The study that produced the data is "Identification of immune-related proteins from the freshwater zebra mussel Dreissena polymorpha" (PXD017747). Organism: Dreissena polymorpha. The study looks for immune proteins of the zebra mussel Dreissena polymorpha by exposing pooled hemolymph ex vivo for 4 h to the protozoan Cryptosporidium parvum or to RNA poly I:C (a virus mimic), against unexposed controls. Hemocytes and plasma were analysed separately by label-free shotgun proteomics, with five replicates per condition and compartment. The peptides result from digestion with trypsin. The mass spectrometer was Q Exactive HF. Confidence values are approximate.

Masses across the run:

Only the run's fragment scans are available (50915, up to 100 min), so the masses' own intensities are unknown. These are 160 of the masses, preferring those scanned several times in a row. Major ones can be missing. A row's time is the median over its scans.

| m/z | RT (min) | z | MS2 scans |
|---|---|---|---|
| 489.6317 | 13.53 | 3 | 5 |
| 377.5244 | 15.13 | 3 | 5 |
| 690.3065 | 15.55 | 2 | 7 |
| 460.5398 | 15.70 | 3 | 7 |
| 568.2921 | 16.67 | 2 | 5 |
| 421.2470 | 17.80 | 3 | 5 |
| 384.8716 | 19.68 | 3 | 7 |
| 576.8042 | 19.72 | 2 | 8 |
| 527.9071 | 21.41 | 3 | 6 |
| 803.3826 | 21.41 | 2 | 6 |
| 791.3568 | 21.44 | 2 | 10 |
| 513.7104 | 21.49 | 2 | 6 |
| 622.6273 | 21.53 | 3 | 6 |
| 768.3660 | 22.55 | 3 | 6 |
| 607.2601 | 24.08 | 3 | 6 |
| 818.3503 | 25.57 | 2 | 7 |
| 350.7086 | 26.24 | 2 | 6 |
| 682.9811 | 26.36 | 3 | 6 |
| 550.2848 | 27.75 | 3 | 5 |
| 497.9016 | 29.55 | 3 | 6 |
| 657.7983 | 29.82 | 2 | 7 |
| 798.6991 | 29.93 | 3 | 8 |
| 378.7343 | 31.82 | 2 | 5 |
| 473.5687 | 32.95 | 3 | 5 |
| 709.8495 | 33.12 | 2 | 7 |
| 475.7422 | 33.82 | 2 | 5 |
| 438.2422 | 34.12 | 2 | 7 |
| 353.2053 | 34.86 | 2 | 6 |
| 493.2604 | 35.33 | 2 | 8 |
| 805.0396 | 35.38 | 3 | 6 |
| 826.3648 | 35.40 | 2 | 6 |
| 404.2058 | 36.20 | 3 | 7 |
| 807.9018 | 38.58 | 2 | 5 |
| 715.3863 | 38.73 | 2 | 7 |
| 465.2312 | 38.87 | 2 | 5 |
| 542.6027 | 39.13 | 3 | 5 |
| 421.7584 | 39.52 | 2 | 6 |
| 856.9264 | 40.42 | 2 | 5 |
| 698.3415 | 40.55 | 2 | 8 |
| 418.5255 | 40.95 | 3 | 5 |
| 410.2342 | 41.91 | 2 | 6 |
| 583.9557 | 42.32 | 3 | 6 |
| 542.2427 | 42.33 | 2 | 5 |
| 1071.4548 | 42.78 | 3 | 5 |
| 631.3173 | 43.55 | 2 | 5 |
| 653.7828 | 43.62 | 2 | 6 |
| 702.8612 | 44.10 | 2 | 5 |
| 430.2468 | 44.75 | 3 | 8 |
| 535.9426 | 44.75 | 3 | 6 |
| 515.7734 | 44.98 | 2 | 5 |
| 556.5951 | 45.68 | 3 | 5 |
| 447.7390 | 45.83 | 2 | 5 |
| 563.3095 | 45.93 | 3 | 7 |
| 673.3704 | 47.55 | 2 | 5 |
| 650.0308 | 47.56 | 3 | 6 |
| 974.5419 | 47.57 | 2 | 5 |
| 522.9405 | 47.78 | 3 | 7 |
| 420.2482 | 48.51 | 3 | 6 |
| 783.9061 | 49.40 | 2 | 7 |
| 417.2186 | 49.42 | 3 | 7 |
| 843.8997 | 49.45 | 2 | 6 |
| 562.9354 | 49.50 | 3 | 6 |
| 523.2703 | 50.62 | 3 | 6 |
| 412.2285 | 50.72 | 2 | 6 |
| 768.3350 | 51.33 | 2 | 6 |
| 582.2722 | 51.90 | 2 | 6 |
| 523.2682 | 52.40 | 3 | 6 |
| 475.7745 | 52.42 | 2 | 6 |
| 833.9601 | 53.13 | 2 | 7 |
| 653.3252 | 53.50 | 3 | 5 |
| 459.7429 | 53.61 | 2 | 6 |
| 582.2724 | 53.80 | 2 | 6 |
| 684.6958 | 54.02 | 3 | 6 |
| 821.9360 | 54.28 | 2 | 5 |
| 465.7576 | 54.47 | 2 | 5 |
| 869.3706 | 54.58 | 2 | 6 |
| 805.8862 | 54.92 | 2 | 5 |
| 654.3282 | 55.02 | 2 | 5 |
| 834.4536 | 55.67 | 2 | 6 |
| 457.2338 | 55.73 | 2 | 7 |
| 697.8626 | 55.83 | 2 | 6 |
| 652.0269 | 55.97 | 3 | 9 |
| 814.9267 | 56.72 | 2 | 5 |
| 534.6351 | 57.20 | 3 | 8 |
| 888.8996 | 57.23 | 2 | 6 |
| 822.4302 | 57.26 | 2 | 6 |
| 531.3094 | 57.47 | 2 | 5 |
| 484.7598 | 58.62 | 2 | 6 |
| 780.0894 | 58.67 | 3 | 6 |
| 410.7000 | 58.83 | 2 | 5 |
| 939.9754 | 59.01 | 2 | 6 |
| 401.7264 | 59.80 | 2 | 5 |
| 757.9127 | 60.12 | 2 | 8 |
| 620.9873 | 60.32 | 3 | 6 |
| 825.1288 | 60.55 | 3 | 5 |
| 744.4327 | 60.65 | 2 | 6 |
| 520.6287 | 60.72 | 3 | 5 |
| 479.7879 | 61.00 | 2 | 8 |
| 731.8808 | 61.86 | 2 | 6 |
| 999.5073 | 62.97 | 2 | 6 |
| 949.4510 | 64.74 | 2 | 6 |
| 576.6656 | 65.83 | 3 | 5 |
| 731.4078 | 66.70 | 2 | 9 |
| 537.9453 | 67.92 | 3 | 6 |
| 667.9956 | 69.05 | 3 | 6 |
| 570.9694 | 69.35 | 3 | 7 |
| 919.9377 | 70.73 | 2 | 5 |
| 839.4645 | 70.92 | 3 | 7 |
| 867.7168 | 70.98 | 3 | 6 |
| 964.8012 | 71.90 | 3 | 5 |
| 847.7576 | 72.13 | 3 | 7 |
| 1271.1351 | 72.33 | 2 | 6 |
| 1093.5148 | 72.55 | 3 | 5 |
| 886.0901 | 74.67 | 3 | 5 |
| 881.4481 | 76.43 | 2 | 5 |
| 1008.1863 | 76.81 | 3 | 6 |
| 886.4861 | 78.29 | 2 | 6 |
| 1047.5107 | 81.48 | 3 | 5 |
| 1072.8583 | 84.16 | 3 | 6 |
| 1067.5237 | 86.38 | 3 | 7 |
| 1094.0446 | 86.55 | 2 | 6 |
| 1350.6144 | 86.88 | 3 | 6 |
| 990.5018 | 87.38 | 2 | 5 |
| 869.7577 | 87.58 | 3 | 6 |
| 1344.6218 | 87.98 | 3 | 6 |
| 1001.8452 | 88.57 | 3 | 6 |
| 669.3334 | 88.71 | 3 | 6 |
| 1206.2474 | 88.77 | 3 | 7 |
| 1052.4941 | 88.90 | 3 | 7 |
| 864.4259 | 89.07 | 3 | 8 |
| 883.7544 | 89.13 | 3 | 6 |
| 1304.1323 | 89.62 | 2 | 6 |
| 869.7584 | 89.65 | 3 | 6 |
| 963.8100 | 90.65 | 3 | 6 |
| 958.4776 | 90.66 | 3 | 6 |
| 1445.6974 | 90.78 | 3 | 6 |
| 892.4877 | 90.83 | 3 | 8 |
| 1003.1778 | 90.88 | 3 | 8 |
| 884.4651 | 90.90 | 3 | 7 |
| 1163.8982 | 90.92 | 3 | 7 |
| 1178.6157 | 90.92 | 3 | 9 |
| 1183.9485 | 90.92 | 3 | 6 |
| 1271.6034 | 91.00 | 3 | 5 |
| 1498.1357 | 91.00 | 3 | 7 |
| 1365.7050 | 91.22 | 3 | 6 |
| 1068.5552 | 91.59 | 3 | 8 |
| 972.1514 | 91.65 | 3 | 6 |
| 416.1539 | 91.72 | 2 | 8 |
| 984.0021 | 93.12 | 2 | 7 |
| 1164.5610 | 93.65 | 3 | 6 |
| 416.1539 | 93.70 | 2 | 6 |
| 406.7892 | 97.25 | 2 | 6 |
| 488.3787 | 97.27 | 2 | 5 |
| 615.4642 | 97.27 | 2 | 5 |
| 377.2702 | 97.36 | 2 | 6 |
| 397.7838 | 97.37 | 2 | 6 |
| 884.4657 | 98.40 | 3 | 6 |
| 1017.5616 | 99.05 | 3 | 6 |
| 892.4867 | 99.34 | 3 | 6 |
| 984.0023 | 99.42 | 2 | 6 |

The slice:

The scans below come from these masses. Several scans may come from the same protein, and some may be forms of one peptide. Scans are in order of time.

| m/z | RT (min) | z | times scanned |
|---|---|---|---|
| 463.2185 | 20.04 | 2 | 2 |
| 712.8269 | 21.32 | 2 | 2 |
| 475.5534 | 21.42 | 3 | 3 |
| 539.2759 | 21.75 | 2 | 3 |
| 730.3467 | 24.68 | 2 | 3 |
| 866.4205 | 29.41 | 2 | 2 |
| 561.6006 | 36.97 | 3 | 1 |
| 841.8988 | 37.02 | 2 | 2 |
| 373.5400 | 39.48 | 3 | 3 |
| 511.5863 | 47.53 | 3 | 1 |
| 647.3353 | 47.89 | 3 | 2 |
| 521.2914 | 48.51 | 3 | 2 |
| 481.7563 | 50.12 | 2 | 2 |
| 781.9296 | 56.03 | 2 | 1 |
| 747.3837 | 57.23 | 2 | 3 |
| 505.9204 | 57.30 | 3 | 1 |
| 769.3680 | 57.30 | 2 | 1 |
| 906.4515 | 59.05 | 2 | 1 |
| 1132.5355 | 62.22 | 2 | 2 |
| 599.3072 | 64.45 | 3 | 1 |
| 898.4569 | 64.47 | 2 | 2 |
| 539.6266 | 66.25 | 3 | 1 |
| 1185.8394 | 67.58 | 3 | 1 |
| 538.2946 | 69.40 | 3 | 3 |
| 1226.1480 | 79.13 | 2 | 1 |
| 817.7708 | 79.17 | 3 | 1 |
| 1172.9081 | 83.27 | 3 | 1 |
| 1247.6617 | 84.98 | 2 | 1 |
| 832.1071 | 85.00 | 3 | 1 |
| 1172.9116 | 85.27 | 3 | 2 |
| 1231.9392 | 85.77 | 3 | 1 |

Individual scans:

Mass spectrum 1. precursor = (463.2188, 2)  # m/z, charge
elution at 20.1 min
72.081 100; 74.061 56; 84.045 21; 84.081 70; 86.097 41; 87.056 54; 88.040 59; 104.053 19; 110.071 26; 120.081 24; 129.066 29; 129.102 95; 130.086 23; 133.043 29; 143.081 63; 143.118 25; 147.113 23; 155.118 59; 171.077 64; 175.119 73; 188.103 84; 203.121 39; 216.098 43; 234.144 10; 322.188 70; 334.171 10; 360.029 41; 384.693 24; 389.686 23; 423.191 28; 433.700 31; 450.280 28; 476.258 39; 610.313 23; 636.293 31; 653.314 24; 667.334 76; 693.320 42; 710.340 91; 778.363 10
Identified fragments: none
Sequence: not identified

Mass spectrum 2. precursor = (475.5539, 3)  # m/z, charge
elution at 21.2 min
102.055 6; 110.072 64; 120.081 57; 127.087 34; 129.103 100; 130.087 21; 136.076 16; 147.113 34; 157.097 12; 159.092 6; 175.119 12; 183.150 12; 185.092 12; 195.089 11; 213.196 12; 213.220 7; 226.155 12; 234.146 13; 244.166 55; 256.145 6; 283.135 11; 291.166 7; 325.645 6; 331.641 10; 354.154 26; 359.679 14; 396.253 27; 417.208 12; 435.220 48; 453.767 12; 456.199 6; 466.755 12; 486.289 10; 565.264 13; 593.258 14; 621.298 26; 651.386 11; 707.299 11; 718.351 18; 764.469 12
Identified fragments:
110.072,H immonium
120.081,F immonium
129.103,y1-H2O
130.087,y1-NH3
147.113,y1
159.092,W immonium
195.089,internal HG
234.146,y2
291.166,y3
354.154,b7^2
359.679,y7^2
417.208,y5-H2O
435.220,y5
456.199,b5
565.264,a6
593.258,b6
621.298,y6
707.299,b7
718.351,y7
Sequence: GGFHGHNPWGSGSK [firm, 99%]
Protein: GH16 domain-containing protein (DPMN_188878, A0A9D4DRI8)

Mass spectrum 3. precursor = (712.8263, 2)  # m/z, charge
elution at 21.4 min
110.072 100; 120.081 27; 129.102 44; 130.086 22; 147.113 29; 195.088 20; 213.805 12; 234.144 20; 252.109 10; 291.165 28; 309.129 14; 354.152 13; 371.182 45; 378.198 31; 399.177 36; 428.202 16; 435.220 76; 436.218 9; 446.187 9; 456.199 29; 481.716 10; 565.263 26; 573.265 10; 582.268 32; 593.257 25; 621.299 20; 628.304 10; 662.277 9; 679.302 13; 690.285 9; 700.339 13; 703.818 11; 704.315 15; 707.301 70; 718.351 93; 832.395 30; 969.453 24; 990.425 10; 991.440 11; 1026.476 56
Same neutral mass as scan 2, in a different charge state and at about the same time. Shared peaks include that scan's b7, b7^2, y1, y2, y3, y5, y6 and y7.
Identified fragments:
110.072,H immonium
120.081,F immonium
129.102,y1-H2O
130.086,y1-NH3
147.113,y1
195.088,internal HG
234.144,y2
252.109,internal HN
291.165,y3
309.129,internal GHN
354.152,b7^2
371.182,a4
378.198,y4
399.177,b4
428.202,a5
435.220,y5
446.187,internal HGHN
456.199,b5
565.263,a6
573.265,y11-H2O^2
582.268,y11^2
593.257,b6
621.299,y6
679.302,a7
700.339,y7-H2O
703.818,precursor-H2O^2
704.315,precursor-NH3^2
707.301,b7
718.351,y7
832.395,y8
969.453,y9
990.425,b9
1026.476,y10
Sequence: GGFHGHNPWGSGSK [firm, 99%]
Protein: GH16 domain-containing protein (DPMN_188878, A0A9D4DRI8)

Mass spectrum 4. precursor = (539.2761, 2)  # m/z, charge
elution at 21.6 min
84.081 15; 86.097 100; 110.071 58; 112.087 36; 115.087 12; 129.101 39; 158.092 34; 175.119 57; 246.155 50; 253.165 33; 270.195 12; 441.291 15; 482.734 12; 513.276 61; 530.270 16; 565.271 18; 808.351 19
Identified fragments:
86.097,L/I immonium
112.087,R-NH3 immonium
158.092,y1-NH3
175.119,y1
246.155,y2
253.165,b2-NH3
270.195,b2
482.734,y7^2
513.276,b4
530.270,precursor-H2O^2
565.271,y4
808.351,y6
Sequence: LRQDTW(+31.99)AR [good, 85%]
Protein: Reelin (DPMN_004902, A0A9D4RW06)

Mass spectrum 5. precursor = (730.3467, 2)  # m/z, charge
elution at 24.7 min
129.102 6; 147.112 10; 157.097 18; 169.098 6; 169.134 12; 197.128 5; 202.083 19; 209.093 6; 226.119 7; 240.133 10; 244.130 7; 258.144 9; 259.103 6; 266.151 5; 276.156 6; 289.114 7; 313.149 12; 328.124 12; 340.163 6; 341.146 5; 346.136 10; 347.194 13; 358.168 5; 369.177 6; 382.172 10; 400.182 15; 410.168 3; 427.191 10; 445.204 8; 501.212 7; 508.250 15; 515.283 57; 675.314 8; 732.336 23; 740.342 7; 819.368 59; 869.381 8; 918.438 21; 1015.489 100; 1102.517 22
Identified fragments:
129.102,a2
147.112,y1
157.097,b2
169.098,internal PA
169.134,internal PV-CO
197.128,internal PV
202.083,internal SN
226.119,b3-H2O
240.133,internal PAA
244.130,b3
258.144,y2-H2O
259.103,internal GSN
276.156,y2
289.114,internal SNS
340.163,b4-H2O
341.146,b4-NH3
346.136,internal GSNS
347.194,y3
369.177,internal PAAE
427.191,b5-H2O
445.204,b5
501.212,internal PVSGC(+57.02)
508.250,y10^2
515.283,y5
675.314,y6
732.336,y7
819.368,y8
918.438,y9
1015.489,y10
1102.517,y11
Sequence: VGSNSPVSGC(+57.02)PAAEK [firm, 99%]
Protein: Reelin (DPMN_004902, A0A9D4RW06)

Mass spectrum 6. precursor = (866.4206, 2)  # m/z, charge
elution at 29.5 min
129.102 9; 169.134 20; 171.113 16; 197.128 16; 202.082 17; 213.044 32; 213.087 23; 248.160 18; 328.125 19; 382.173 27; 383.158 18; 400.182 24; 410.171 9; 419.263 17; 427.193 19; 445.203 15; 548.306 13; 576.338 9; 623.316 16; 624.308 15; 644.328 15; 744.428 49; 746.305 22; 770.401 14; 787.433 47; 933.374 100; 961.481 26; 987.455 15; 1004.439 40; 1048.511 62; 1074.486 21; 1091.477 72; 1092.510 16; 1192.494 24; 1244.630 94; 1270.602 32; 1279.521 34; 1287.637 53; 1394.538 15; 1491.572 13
Identified fragments: none
Sequence: unidentified

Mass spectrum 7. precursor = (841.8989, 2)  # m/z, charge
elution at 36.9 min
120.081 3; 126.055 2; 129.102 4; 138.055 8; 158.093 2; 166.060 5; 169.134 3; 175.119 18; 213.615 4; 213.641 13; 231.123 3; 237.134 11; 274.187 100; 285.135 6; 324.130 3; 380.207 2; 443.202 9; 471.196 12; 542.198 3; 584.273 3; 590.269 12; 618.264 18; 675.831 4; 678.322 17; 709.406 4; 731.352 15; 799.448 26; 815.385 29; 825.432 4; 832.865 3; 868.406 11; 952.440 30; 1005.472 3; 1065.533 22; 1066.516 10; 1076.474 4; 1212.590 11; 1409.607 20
Identified fragments:
120.081,F immonium
158.093,y1-NH3
175.119,y1
274.187,y2
285.135,internal HF
324.130,internal GEH
443.202,a4
471.196,b4
590.269,a5
618.264,b5
678.322,y6
731.352,b6
815.385,y7
868.406,b7
952.440,y8
1005.472,b8
1065.533,y9
1212.590,y10
1409.607,b12
Sequence: FGEHFLHHGTMDVR [firm, 99%]
Protein: GH16 domain-containing protein (DPMN_188878, A0A9D4DRI8)

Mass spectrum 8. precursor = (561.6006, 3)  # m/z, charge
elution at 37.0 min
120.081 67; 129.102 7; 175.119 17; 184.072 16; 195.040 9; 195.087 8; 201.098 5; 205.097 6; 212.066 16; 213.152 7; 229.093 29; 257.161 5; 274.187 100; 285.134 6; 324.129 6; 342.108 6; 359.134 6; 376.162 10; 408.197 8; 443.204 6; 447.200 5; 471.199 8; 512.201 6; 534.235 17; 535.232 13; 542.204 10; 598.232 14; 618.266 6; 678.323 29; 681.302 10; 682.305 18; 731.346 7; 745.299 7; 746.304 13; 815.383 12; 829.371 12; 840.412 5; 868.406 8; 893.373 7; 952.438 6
The same neutral mass as scan 7, in a different charge state and at about the same time. Recurring here: that scan's b5, b6, b7, y1, y2, y6, y7 and y8.
Identified fragments:
120.081,F immonium
175.119,y1
195.087,internal HG
205.097,b2
257.161,y2-NH3
274.187,y2
285.134,internal HF
324.129,internal GEH
408.197,y7^2
443.204,a4
471.199,b4
618.266,b5
678.323,y6
731.346,b6
815.383,y7
840.412,a7
868.406,b7
952.438,y8
Sequence: FGEHFLHHGTMDVR [firm, 99%]
Protein: GH16 domain-containing protein (DPMN_188878, A0A9D4DRI8)

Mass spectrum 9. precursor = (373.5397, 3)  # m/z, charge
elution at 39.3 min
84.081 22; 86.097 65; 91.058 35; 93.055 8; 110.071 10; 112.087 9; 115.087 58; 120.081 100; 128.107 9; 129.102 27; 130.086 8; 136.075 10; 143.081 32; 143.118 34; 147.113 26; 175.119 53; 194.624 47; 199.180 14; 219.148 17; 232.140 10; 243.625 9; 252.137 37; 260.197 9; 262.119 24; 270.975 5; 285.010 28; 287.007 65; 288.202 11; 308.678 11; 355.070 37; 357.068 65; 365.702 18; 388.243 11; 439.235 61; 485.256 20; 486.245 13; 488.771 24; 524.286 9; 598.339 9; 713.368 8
Identified fragments:
86.097,L/I immonium
112.087,R-NH3 immonium
115.087,a2
120.081,F immonium
143.081,b2
175.119,y1
194.624,y3^2
243.625,y4-NH3^2
252.137,y4^2
262.119,internal FN
308.678,y5^2
365.702,y6^2
388.243,y3
439.235,y7^2
485.256,b5-H2O
486.245,y4-NH3
488.771,y8^2
524.286,y9^2
598.339,b6-H2O
713.368,b7-H2O
Sequence: AAVFNLDGRR [firm, 99%]
Protein: Reelin (DPMN_004902, A0A9D4RW06)

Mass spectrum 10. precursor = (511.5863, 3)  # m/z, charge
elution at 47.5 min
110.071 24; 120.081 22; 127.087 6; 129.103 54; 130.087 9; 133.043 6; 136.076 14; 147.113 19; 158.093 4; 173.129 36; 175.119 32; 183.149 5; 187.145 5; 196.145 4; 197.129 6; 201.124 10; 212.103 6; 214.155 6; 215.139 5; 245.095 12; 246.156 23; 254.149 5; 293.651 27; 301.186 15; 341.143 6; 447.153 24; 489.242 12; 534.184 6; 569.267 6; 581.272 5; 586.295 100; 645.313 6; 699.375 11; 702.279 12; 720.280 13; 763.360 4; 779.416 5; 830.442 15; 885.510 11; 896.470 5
Identified fragments:
158.093,y1-NH3
175.119,y1
212.103,internal PN
245.095,internal PM(+15.99)
246.156,y2
293.651,y5^2
341.143,internal PNE
447.153,internal PM(+15.99)SD
489.242,y4
534.184,b5
569.267,y5-NH3
586.295,y5
699.375,y6
702.279,b7-H2O
720.280,b7
Sequence: SPM(+15.99)SDSVLLPNEAR selected as M+1 [good, 95%]
Protein: Reelin (DPMN_004902, A0A9D4RW06)

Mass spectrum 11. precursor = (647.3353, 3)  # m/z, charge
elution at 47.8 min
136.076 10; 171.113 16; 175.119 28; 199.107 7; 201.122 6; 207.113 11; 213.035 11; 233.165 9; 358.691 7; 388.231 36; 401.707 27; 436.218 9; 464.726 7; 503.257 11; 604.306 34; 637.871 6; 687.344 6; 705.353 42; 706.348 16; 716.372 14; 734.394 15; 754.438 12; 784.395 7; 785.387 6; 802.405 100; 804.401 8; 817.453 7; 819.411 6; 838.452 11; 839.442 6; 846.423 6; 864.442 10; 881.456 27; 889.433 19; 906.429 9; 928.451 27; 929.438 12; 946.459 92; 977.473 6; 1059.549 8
Identified fragments:
171.113,internal IG
175.119,y1
199.107,internal PT
201.122,internal SI
358.691,b6-H2O^2
388.231,y3
401.707,y7^2
436.218,y8-H2O^2
464.726,y9-H2O^2
503.257,y4
604.306,y5
687.344,y6-H2O
705.353,y6
716.372,b6-H2O
734.394,b6
784.395,y7-H2O
785.387,y7-NH3
802.405,y7
817.453,b7-CH4SO
881.456,b7
889.433,y8
928.451,y9-H2O
929.438,y9-NH3
946.459,y9
1059.549,y10
Sequence: KM(+15.99)K(+43.01)SISFIGSPTTDNVR [tentative, 50%]; alternatively K(+43.01)M(+15.99)KSISFIGSPTTDNVR [speculative, 35%]; alternatively (+43.01)-KM(+15.99)KSISFIGSPTTDNVR [speculative, 5%]
Protein: Reelin (DPMN_004902, A0A9D4RW06)

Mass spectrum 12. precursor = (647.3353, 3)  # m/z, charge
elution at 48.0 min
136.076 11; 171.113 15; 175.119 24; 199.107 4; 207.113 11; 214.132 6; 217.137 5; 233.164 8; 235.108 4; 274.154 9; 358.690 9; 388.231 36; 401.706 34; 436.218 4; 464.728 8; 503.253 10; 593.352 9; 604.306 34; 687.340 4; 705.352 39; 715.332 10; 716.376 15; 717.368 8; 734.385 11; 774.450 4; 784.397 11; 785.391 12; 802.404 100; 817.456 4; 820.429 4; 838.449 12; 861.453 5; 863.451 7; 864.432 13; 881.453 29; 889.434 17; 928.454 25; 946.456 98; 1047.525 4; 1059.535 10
Identified fragments:
171.113,internal IG
175.119,y1
199.107,internal PT
207.113,internal SF-CO
235.108,internal SF
358.690,b6-H2O^2
388.231,y3
401.706,y7^2
436.218,y8-H2O^2
464.728,y9-H2O^2
503.253,y4
604.306,y5
687.340,y6-H2O
705.352,y6
716.376,b6-H2O
717.368,b6-NH3
734.385,b6
784.397,y7-H2O
802.404,y7
817.456,b7-CH4SO
863.451,b7-H2O
864.432,b7-NH3
881.453,b7
889.434,y8
928.454,y9-H2O
946.456,y9
1059.535,y10
Sequence: KM(+15.99)K(+43.01)SISFIGSPTTDNVR [tentative, 55%]; alternatively K(+43.01)M(+15.99)KSISFIGSPTTDNVR [speculative, 25%]; alternatively (+43.01)-KM(+15.99)KSISFIGSPTTDNVR [speculative, 5%]
Protein: Reelin (DPMN_004902, A0A9D4RW06)

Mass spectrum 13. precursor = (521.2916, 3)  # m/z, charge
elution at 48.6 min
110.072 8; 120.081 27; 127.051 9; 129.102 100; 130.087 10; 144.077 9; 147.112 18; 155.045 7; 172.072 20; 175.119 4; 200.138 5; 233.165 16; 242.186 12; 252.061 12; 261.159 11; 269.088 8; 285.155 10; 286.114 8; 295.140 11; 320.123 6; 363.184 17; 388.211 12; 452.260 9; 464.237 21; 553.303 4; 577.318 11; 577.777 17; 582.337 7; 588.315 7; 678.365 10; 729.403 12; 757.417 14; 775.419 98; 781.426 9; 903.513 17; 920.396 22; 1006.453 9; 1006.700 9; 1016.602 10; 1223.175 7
Identified fragments:
120.081,F immonium
129.102,y1-H2O
130.087,y1-NH3
144.077,a2
147.112,y1
155.045,b2-NH3
172.072,b2
233.165,internal LF-CO
242.186,internal LK
261.159,internal LF
269.088,b3-NH3
285.155,internal GNL
286.114,b3
363.184,y3
388.211,y7^2
452.260,y8^2
464.237,y4
577.318,y5
582.337,y10^2
678.365,y6
775.419,y7
781.426,precursor^2
903.513,y8
1016.602,y9
Sequence: NGNLFLKPTLTSEK [firm, 99%]
Protein: GH16 domain-containing protein (DPMN_188878, A0A9D4DRI8)

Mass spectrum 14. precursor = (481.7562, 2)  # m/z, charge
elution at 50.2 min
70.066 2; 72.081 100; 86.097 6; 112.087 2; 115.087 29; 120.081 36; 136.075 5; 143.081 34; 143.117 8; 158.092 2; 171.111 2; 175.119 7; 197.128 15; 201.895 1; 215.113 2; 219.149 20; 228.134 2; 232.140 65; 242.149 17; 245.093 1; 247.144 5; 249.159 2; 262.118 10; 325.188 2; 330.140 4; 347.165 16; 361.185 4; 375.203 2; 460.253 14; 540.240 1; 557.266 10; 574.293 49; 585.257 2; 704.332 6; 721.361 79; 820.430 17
Relative to scan 9, this peptide measures about 156.10 Da lighter. The peaks in common include scan 9's b2 and y1. Shifted by that mass, divided by the ion's charge: scan 9's y3 to 232.140 (y2 here), y7^2 to 361.185 (y6^2 here).
Identified fragments:
72.081,V immonium
86.097,L/I immonium
112.087,R-NH3 immonium
115.087,a2
120.081,F immonium
143.081,b2
143.117,internal AV-CO
158.092,y1-NH3
171.111,internal AV
175.119,y1
215.113,y2-NH3
219.149,internal VF-CO
228.134,internal NL
232.140,y2
242.149,b3
247.144,internal VF
262.118,internal FN
330.140,y3-NH3
347.165,y3
361.185,y6^2
375.203,internal FNL
460.253,y4
557.266,y5-NH3
574.293,y5
704.332,y6-NH3
721.361,y6
820.430,y7
Sequence: AAVFNLDGR [firm, 99%]
Protein: Reelin (DPMN_004902, A0A9D4RW06)

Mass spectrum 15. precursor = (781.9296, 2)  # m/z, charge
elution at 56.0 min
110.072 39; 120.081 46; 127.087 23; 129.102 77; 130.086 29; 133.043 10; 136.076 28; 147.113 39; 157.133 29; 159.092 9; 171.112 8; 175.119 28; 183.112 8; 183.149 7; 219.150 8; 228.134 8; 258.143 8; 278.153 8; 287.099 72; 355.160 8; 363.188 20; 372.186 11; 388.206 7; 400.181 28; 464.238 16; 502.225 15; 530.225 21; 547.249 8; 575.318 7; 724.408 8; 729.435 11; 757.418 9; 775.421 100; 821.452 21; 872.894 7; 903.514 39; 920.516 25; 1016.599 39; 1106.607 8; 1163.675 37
Against scan 13, the neutral mass is about 0.99 Da heavier. The peaks in common include scan 13's y1, y3, y4, y7, y8 and y9. Moved by the same mass: scan 13's b3 to 287.099.
Identified fragments:
120.081,F immonium
129.102,y1-H2O
130.086,y1-NH3
147.113,y1
228.134,internal NL
258.143,y2-H2O
287.099,b3
363.188,y3
372.186,a4
400.181,b4
464.238,y4
530.225,b5-NH3
547.249,b5
724.408,y13^2
757.418,y7-H2O
775.421,y7
903.514,y8
1016.599,y9
1163.675,y10
Sequence: N(+0.98)GNLFLKPTLTSEK [good, 95%]
Protein: GH16 domain-containing protein (DPMN_188878, A0A9D4DRI8)

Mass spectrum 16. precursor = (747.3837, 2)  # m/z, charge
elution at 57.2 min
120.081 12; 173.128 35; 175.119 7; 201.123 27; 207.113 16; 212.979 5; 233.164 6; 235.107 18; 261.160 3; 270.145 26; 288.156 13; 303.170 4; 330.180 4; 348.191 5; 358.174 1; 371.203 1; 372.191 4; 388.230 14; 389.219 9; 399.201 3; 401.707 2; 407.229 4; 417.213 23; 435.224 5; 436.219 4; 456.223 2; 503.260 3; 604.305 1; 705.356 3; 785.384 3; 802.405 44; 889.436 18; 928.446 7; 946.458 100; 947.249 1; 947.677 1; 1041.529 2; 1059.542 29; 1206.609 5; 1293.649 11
Identified fragments:
120.081,F immonium
173.128,a2
175.119,y1
201.123,b2
207.113,internal SF-CO
233.164,internal FI-CO
235.107,internal SF
261.160,internal FI
270.145,b3-H2O
288.156,b3
330.180,internal ISF-H2O
348.191,internal ISF
371.203,y3-NH3
388.230,y3
401.707,y7^2
407.229,a4
417.213,b4-H2O
435.224,b4
436.219,y8-H2O^2
503.260,y4
604.305,y5
705.356,y6
785.384,y7-NH3
802.405,y7
889.436,y8
928.446,y9-H2O
946.458,y9
1041.529,y10-H2O
1059.542,y10
1206.609,y11
1293.649,y12
Sequence: SISFIGSPTTDNVR [firm, 99%]
Protein: Reelin (DPMN_004902, A0A9D4RW06)

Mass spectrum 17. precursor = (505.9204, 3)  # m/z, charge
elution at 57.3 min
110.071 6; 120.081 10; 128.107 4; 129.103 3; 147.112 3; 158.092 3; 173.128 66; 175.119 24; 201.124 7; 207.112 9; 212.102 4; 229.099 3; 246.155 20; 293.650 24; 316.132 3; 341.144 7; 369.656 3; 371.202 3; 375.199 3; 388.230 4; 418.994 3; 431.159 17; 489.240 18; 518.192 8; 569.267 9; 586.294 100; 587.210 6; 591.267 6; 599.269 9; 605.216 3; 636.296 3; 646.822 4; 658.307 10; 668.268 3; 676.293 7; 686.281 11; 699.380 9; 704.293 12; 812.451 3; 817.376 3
Identified fragments:
158.092,y1-NH3
175.119,y1
212.102,internal PN
229.099,internal PM
246.155,y2
293.650,y5^2
316.132,b3
341.144,internal PNE
375.199,y3
431.159,internal PMSD
489.240,y4
518.192,b5
569.267,y5-NH3
586.294,y5
587.210,b6-H2O
676.293,a7
686.281,b7-H2O
699.380,y6
704.293,b7
817.376,b8
Sequence: SPMSDSVLLPNEAR [firm, 99%]
Protein: Reelin (DPMN_004902, A0A9D4RW06)

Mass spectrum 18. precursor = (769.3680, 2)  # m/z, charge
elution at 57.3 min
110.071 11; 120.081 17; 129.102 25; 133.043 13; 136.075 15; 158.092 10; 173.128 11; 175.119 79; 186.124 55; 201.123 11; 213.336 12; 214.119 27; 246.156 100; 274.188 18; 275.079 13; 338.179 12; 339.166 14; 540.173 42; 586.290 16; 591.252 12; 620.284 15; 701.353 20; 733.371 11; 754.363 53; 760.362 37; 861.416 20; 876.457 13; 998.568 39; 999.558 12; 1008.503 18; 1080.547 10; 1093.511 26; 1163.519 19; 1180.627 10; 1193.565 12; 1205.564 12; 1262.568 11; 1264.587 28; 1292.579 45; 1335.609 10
Identified fragments: none
Sequence: unidentified

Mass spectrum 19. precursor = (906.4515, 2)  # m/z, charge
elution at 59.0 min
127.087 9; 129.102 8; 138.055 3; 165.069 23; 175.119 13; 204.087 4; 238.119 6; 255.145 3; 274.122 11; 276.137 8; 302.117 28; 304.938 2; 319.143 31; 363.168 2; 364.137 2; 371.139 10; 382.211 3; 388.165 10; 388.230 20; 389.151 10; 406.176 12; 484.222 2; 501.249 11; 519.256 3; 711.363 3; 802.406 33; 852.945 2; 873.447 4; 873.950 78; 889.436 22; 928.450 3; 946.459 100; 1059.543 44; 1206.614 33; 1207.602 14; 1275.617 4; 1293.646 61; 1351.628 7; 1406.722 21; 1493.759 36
Compared with scan 16, the neutral mass is about 318.14 Da heavier. Recurring here: scan 16's y1, y3, y7, y8, y9, y10, y11 and y12. Shifted by that mass: that scan's b2 to 519.256 (b4 here).
Identified fragments:
175.119,y1
255.145,b2-CH4SO
302.117,b2-NH3
319.143,b2
388.165,b3-H2O
388.230,y3
389.151,b3-NH3
406.176,b3
501.249,b4-H2O
519.256,b4
802.406,y7
889.436,y8
928.450,y9-H2O
946.459,y9
1059.543,y10
1206.614,y11
1293.646,y12
1406.722,y13
1493.759,y14
Sequence: M(+15.99)K(+43.01)SISFIGSPTTDNVR [good, 85%]; alternatively (+43.01)-M(+15.99)KSISFIGSPTTDNVR [speculative, 5%]
Protein: Reelin (DPMN_004902, A0A9D4RW06)

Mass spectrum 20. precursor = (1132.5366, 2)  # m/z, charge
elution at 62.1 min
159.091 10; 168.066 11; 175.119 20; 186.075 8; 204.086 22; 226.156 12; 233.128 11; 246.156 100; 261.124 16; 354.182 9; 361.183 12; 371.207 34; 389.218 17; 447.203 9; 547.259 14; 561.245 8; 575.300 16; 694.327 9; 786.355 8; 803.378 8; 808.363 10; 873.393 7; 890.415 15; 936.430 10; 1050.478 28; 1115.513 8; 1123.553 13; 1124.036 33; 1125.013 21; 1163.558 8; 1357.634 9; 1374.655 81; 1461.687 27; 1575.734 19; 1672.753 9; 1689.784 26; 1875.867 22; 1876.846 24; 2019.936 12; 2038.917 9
Identified fragments:
159.091,W immonium
175.119,y1
226.156,b2
233.128,internal PY-CO
246.156,y2
261.124,internal PY
361.183,y3
371.207,b3-H2O
389.218,b3
447.203,internal PYW
547.259,y4
561.245,internal PYWN
575.300,b4
694.327,y5
786.355,b6-NH3
803.378,b6
808.363,y6
873.393,b7-NH3
890.415,b7
936.430,y7
1050.478,y8
1124.036,precursor-NH3^2
1163.558,y9
1357.634,y11-NH3
1374.655,y11
1461.687,y12
1575.734,y13
1672.753,y14-NH3
1689.784,y14
1875.867,y15
2038.917,y16
Sequence: KPYWNNSPNINQNFWDAR [firm, 99%]
Protein: GH16 domain-containing protein (DPMN_188878, A0A9D4DRI8)

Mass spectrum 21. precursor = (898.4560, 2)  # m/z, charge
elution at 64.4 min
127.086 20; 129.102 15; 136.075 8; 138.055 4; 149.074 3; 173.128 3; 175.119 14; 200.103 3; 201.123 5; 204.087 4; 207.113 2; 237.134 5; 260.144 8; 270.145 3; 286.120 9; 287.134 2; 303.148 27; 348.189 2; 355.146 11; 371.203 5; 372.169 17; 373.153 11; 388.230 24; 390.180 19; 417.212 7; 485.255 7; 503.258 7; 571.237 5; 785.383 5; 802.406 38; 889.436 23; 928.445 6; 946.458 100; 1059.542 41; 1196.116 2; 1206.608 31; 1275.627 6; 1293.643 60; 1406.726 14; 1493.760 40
Relative to scan 19, the neutral mass is about 15.99 Da lighter. Shared peaks include scan 19's y3, y7, y8, y9, y10, y11, y13 and y14. Shifted by that mass: that scan's b2 to 303.148, b3 to 390.180.
Identified fragments:
173.128,internal SI-CO
175.119,y1
201.123,internal SI
286.120,b2-NH3
303.148,b2
348.189,internal ISF
371.203,y3-NH3
372.169,b3-H2O
373.153,b3-NH3
388.230,y3
390.180,b3
485.255,b4-H2O
785.383,y7-NH3
802.406,y7
889.436,y8
928.445,y9-H2O
946.458,y9
1059.542,y10
1206.608,y11
1293.643,b12
1406.726,y13
1493.760,y14
Sequence: MK(+43.01)SISFIGSPTTDNVR [good, 85%]
Protein: Reelin (DPMN_004902, A0A9D4RW06)

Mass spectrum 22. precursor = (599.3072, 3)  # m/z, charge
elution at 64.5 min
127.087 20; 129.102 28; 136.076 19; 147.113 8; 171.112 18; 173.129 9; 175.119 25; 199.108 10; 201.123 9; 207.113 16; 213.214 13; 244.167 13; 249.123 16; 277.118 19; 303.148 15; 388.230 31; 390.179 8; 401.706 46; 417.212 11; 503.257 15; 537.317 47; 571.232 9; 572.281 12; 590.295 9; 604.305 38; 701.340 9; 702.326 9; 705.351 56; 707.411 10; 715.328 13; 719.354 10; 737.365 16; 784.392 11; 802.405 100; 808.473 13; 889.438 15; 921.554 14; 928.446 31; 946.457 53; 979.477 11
The same neutral mass as scan 21, at another charge and at about the same time. Shared peaks include that scan's b2, b3, y1, y3, y7, y8 and y9.
Identified fragments:
171.112,internal IG
173.129,internal SI-CO
175.119,y1
199.108,internal PT
201.123,internal SI
303.148,b2
388.230,y3
390.179,b3
401.706,y7^2
417.212,b7-NH3^2
572.281,b5-H2O
590.295,b5
604.305,y5
705.351,y6
719.354,b6-H2O
737.365,b6
784.392,y7-H2O
802.405,y7
889.438,y8
928.446,y9-H2O
946.457,y9
Sequence: MK(+43.01)SISFIGSPTTDNVR [fair, 75%]; alternatively (+43.01)-MKSISFIGSPTTDNVR [speculative, 15%]
Protein: Reelin (DPMN_004902, A0A9D4RW06)

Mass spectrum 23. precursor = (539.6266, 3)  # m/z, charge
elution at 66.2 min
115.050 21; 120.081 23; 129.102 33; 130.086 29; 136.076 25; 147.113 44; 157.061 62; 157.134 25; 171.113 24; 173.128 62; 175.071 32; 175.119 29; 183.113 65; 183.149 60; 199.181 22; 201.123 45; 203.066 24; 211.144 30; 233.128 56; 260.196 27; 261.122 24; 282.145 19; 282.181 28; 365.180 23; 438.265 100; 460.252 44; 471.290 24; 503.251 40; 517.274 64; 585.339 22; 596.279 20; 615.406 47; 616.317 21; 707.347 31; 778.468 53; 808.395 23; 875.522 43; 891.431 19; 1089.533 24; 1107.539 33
Identified fragments:
173.128,a2
175.119,y1
183.113,b2-H2O
201.123,b2
282.181,b3-H2O
460.252,y4
517.274,y5
707.347,y6
808.395,y7
891.431,y8-H2O
1089.533,y10-H2O
1107.539,y10
Sequence: VTVPLPTTTW(+3.99)GPSTR [good, 90%]
Protein: Reelin (DPMN_004902, A0A9D4RW06)

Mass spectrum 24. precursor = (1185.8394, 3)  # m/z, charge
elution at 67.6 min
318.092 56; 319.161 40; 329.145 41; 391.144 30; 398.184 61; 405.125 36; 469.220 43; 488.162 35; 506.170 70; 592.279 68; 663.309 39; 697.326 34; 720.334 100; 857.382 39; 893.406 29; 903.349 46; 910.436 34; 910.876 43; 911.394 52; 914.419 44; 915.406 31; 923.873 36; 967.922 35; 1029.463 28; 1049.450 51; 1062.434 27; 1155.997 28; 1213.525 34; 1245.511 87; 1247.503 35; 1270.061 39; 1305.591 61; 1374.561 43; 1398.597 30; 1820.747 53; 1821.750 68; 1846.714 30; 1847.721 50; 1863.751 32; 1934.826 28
Identified fragments: none
Sequence: no reliable match

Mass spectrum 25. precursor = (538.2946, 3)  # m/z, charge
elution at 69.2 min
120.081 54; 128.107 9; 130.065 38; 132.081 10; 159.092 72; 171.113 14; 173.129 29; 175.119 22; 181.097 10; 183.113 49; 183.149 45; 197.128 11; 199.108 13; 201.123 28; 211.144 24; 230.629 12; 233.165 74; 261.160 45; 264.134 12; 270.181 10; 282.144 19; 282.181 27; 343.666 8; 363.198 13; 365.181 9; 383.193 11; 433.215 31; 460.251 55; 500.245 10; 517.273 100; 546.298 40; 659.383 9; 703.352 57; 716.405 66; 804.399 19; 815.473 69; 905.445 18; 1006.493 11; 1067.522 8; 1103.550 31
Against scan 23, this peptide measures about 4.00 Da lighter. The peaks in common include that scan's b2, y1, y4 and y5. Shifted by that mass: that scan's y6 to 703.352, y7 to 804.399, y10 to 1103.550.
Identified fragments:
159.092,W immonium
171.113,internal PT-CO
173.129,a2
175.119,y1
181.097,internal PT-H2O
183.113,b2-H2O
183.149,internal PL-CO
197.128,internal VP
199.108,internal PT
201.123,b2
211.144,internal PL
230.629,y4^2
282.181,b3-H2O
343.666,y6-NH3^2
363.198,y3
460.251,y4
500.245,y5-NH3
517.273,y5
703.352,y6
804.399,y7
905.445,y8
1006.493,y9
1103.550,y10
Sequence: VTVPLPTTTWGPSTR [firm, 99%]
Protein: Reelin (DPMN_004902, A0A9D4RW06)
Another precursor seems to contribute: FLVGILGSNR, 2+, precursor 538.32. Ions: b2 261.160, y4 433.215, y5 546.298, y6 659.383, y7 716.405, y8 815.473

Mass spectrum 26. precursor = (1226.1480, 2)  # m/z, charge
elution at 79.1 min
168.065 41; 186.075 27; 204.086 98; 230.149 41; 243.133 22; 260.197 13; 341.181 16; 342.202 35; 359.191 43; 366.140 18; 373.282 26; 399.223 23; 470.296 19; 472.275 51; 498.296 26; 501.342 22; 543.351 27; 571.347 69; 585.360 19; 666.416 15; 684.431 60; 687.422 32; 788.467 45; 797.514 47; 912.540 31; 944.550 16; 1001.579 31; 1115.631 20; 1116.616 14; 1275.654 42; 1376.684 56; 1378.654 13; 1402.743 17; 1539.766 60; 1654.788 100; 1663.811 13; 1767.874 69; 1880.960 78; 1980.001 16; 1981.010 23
Identified fragments:
230.149,b2
243.133,internal EL
260.197,y2
341.181,b3-H2O
342.202,internal ELV
359.191,b3
373.282,y3
470.296,internal KELV
472.275,b4
501.342,y4
543.351,a5
571.347,b5
666.416,b6-H2O
684.431,b6
687.422,y5
788.467,y6
797.514,b7
912.540,b8
944.550,y8
1001.579,y9
1115.631,y10
1275.654,y11
1376.684,y12
1539.766,y13
1654.788,y14
1767.874,y15
1880.960,y16
Sequence: TKELVLLDYTC(+57.02)NGGVTWQLLK [firm, 99%]
Protein: Reelin (DPMN_004902, A0A9D4RW06)

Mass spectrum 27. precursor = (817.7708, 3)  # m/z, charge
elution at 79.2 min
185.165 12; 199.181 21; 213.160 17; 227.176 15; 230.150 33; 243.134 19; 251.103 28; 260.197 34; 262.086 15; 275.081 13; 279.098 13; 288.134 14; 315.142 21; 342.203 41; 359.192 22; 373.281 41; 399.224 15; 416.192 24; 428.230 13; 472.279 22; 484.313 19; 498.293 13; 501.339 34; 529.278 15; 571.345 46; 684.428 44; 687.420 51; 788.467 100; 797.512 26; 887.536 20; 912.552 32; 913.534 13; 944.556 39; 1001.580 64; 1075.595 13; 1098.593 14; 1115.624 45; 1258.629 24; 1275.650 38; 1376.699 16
The same neutral mass as scan 26, at another charge and at about the same time. Shared peaks include that scan's y4, y5, y6, y8, y9, y10, y11 and y12.
Identified fragments:
185.165,internal LV-CO
199.181,internal LL-CO
213.160,internal LV
227.176,internal LL
230.150,b2
243.134,internal EL
251.103,internal DY-CO
260.197,y2
262.086,internal TC(+57.02)
275.081,internal C(+57.02)N
279.098,internal DY
288.134,internal TW
342.203,internal ELV
359.192,b3
373.281,y3
416.192,internal TWQ
428.230,internal WQL
472.279,b4
484.313,y4-NH3
501.339,y4
529.278,internal TWQL
571.345,b5
684.428,b6
687.420,y5
788.467,y6
797.512,b7
887.536,y7
944.556,y8
1001.580,y9
1075.595,b9
1098.593,y10-NH3
1115.624,y10
1258.629,y11-NH3
1275.650,y11
1376.699,y12
Sequence: TKELVLLDYTC(+57.02)NGGVTWQLLK [firm, 99%]
Protein: Reelin (DPMN_004902, A0A9D4RW06)

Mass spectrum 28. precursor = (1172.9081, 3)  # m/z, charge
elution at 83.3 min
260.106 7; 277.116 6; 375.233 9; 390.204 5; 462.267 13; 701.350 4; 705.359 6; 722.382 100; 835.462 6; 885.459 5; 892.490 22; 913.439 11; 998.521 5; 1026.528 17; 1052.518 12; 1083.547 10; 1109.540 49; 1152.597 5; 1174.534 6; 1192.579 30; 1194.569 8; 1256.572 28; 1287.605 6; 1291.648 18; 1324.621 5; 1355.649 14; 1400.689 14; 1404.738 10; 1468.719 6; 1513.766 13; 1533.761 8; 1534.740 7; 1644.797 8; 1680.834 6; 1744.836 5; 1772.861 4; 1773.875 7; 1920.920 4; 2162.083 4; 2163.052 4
Identified fragments:
260.106,internal MQ
277.116,internal FE
375.233,y3
390.204,internal FEL
462.267,y4
705.359,y6-NH3
722.382,y6
835.462,y7
892.490,y8
913.439,b8
1026.528,b9
1052.518,y9
1083.547,b10
1109.540,y10
1192.579,y11-CH4SO
1256.572,y11
1291.648,y12-CH4SO
1355.649,y12
1400.689,b13
1468.719,y13
1513.766,b14
1533.761,y14-CH4SO
1644.797,b15
1680.834,y15-CH4SO
1744.836,y15
1772.861,b16
1773.875,b16 13C
2162.083,b19
Sequence: LLTTESMHIGPGYIMQFELVM(+15.99)GC(+57.02)GLPYSSLR [firm, 99%]
Protein: Reelin (DPMN_004902, A0A9D4RW06)

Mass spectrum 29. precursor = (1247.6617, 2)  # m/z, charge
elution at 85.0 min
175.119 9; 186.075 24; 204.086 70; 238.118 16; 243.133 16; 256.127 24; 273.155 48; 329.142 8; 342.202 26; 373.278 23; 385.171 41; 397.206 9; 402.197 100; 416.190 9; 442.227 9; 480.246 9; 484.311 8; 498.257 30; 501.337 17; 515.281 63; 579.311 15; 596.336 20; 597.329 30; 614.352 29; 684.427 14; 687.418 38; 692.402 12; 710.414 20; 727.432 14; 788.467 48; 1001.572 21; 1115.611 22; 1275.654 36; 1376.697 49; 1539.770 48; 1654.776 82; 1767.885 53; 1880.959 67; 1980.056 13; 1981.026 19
Relative to scan 27, this peptide measures about 43.02 Da heavier. Shared peaks include scan 27's y3, y4, y5, y6, y9, y10, y11 and y12. Shifted by that mass: that scan's b5 to 614.352, b6 to 727.432.
Identified fragments:
243.133,internal EL
256.127,b2-NH3
273.155,b2
342.202,internal ELV
373.278,y3
385.171,b3-NH3
402.197,b3
416.190,internal TWQ
484.311,y4-NH3
498.257,b4-NH3
501.337,y4
515.281,b4
596.336,b5-H2O
597.329,b5-NH3
614.352,b5
687.418,y5
710.414,b6-NH3
727.432,b6
788.467,y6
1001.572,y9
1115.611,y10
1275.654,y11
1376.697,y12
1539.770,y13
1654.776,y14
1767.885,y15
1880.959,y16
1980.056,y17
Sequence: TK(+43.01)ELVLLDYTC(+57.02)NGGVTWQLLK [good, 90%]
Protein: Reelin (DPMN_004902, A0A9D4RW06)

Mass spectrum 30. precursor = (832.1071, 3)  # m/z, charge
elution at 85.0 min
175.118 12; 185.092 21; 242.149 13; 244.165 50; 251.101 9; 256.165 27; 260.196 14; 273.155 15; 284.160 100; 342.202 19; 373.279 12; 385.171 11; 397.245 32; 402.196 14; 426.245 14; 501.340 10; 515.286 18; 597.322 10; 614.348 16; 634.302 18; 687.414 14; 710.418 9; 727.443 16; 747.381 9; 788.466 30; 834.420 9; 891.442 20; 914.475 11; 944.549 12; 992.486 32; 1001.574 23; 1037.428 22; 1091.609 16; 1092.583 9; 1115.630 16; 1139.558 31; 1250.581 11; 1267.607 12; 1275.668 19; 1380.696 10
Same neutral mass as scan 29, in a different charge state and at about the same time. Shared peaks include scan 29's b6, y3, y4, y5, y6, y9, y10 and y11.
Identified fragments:
260.196,y2
273.155,b2
342.202,internal ELV
373.279,y3
385.171,b3-NH3
402.196,b3
501.340,y4
515.286,b4
597.322,b5-NH3
614.348,b5
687.414,y5
710.418,b6-NH3
727.443,b6
747.381,b12^2
788.466,y6
944.549,y8
1001.574,y9
1115.630,y10
1275.668,y11
Sequence: TK(+43.01)ELVLLDYTC(+57.02)NGGVTWQLLK [good, 85%]
Protein: Reelin (DPMN_004902, A0A9D4RW06)

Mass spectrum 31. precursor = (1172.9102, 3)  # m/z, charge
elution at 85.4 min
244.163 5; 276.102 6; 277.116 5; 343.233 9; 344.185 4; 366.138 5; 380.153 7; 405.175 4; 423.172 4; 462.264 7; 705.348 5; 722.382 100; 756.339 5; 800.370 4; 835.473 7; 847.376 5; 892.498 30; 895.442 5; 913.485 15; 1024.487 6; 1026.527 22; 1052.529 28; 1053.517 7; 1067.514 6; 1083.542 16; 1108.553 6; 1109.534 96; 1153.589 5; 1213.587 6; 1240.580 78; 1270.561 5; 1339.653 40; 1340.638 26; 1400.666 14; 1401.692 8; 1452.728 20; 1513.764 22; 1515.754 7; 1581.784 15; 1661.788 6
Same precursor as scan 28, but 2 min later. A modification may sit on another residue here, which would move the fragments between the two sites. The peaks in common include that scan's b13, b14, y4, y6, y7, y8, y9 and y10.
Identified fragments:
276.102,internal M(+15.99)Q
277.116,internal FE
405.175,internal QFE
423.172,internal M(+15.99)QF
462.264,y4
705.348,y6-NH3
722.382,y6
835.473,y7
892.498,y8
895.442,b8-H2O
1024.487,b18-NH3^2
1026.527,b9
1052.529,y9
1083.542,b10
1109.534,y10
1240.580,y11
1339.653,y12
1400.666,b13
1452.728,y13
1513.764,b14
1581.784,y14
Sequence: LLTTESMHIGPGYIM(+15.99)QFELVMGC(+57.02)GLPYSSLR [good, 90%]
Protein: Reelin (DPMN_004902, A0A9D4RW06)

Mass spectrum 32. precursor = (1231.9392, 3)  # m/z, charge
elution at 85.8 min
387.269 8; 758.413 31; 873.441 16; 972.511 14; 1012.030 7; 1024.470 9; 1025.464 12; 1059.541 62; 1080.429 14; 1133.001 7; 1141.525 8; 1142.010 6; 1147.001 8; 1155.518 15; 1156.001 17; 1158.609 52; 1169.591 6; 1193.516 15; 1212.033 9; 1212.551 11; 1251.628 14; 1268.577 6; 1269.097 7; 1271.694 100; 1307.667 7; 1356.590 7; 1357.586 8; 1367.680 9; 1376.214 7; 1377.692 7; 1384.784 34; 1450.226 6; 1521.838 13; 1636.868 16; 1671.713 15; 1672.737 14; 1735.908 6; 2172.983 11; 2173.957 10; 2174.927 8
Identified fragments:
387.269,y3
758.413,y6
873.441,y7
972.511,y8
1012.030,y17^2
1059.541,y9
1080.429,b10
1147.001,b20-NH3^2
1155.518,b20^2
1158.609,y10
1169.591,y20^2
1193.516,b11
1212.033,b21^2
1268.577,b22^2
1271.694,y11
1307.667,y22^2
1356.590,b12
1357.586,b12 13C
1367.680,y23-NH3^2
1376.214,y23^2
1384.784,y12
1521.838,y13
1636.868,y14
1671.713,b15
1735.908,y15
2172.983,b19
Sequence: TDGSFSNSFHLYSLDWTVDHIIVSVDNQEVLR [good, 90%]
Protein: GH16 domain-containing protein (DPMN_188878, A0A9D4DRI8)

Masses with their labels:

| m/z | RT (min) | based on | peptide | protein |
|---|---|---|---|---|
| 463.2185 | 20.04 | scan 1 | unassigned | - |
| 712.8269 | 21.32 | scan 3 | GGFHGHNPWGSGSK | GH16 domain-containing protein (A0A9D4DRI8) |
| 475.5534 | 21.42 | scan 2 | GGFHGHNPWGSGSK | GH16 domain-containing protein (A0A9D4DRI8) |
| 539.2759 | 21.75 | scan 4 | LRQDTW(+31.99)AR | Reelin (A0A9D4RW06) |
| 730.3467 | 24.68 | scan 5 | VGSNSPVSGC(+57.02)PAAEK | Reelin (A0A9D4RW06) |
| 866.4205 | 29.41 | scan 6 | unassigned | - |
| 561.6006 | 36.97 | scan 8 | FGEHFLHHGTMDVR | GH16 domain-containing protein (A0A9D4DRI8) |
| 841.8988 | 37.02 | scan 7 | FGEHFLHHGTMDVR | GH16 domain-containing protein (A0A9D4DRI8) |
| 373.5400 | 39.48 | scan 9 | AAVFNLDGRR | Reelin (A0A9D4RW06) |
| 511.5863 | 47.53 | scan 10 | SPM(+15.99)SDSVLLPNEAR selected as M+1 | Reelin (A0A9D4RW06) |
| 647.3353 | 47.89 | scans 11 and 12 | KM(+15.99)K(+43.01)SISFIGSPTTDNVR (site uncertain) | Reelin (A0A9D4RW06) |
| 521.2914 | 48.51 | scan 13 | NGNLFLKPTLTSEK | GH16 domain-containing protein (A0A9D4DRI8) |
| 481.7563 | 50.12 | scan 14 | AAVFNLDGR | Reelin (A0A9D4RW06) |
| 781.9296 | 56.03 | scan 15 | N(+0.98)GNLFLKPTLTSEK | GH16 domain-containing protein (A0A9D4DRI8) |
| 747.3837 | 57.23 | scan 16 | SISFIGSPTTDNVR | Reelin (A0A9D4RW06) |
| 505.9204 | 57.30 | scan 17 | SPMSDSVLLPNEAR | Reelin (A0A9D4RW06) |
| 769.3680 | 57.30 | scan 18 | unassigned | - |
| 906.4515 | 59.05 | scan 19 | M(+15.99)K(+43.01)SISFIGSPTTDNVR (site uncertain) | Reelin (A0A9D4RW06) |
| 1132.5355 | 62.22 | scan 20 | KPYWNNSPNINQNFWDAR | GH16 domain-containing protein (A0A9D4DRI8) |
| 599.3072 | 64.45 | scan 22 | MK(+43.01)SISFIGSPTTDNVR (site uncertain) | Reelin (A0A9D4RW06) |
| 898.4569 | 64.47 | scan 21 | MK(+43.01)SISFIGSPTTDNVR | Reelin (A0A9D4RW06) |
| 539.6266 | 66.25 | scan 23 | VTVPLPTTTW(+3.99)GPSTR | Reelin (A0A9D4RW06) |
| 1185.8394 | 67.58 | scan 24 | unassigned | - |
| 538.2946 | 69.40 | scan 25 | VTVPLPTTTWGPSTR | Reelin (A0A9D4RW06) |
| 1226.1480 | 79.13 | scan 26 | TKELVLLDYTC(+57.02)NGGVTWQLLK | Reelin (A0A9D4RW06) |
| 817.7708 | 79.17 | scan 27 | TKELVLLDYTC(+57.02)NGGVTWQLLK | Reelin (A0A9D4RW06) |
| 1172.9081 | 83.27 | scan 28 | LLTTESMHIGPGYIMQFELVM(+15.99)GC(+57.02)GLPYSSLR | Reelin (A0A9D4RW06) |
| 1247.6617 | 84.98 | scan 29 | TK(+43.01)ELVLLDYTC(+57.02)NGGVTWQLLK | Reelin (A0A9D4RW06) |
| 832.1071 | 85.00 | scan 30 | TK(+43.01)ELVLLDYTC(+57.02)NGGVTWQLLK | Reelin (A0A9D4RW06) |
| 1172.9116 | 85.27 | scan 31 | LLTTESMHIGPGYIM(+15.99)QFELVMGC(+57.02)GLPYSSLR | Reelin (A0A9D4RW06) |
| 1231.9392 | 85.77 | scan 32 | TDGSFSNSFHLYSLDWTVDHIIVSVDNQEVLR | GH16 domain-containing protein (A0A9D4DRI8) |

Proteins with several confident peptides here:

- Scans 2, 3, 7, 8, 13, 15, 20 and 32: 5 peptides of GH16 domain-containing protein (DPMN_188878, A0A9D4DRI8). These scans cover residues 193-220, 343-374, 386-399 and 432-449 of its 473 residues.
- Scans 4, 5, 9, 10, 11, 12, 14, 16, 17, 19, 21, 22, 23, 25, 26, 27, 28, 29, 30 and 31: 11 peptides of Reelin (DPMN_004902, A0A9D4RW06). These scans cover residues 860-869, 890-925, 934-947, 1011-1058, 1107-1121 and 1124-1131 of its 1178 residues.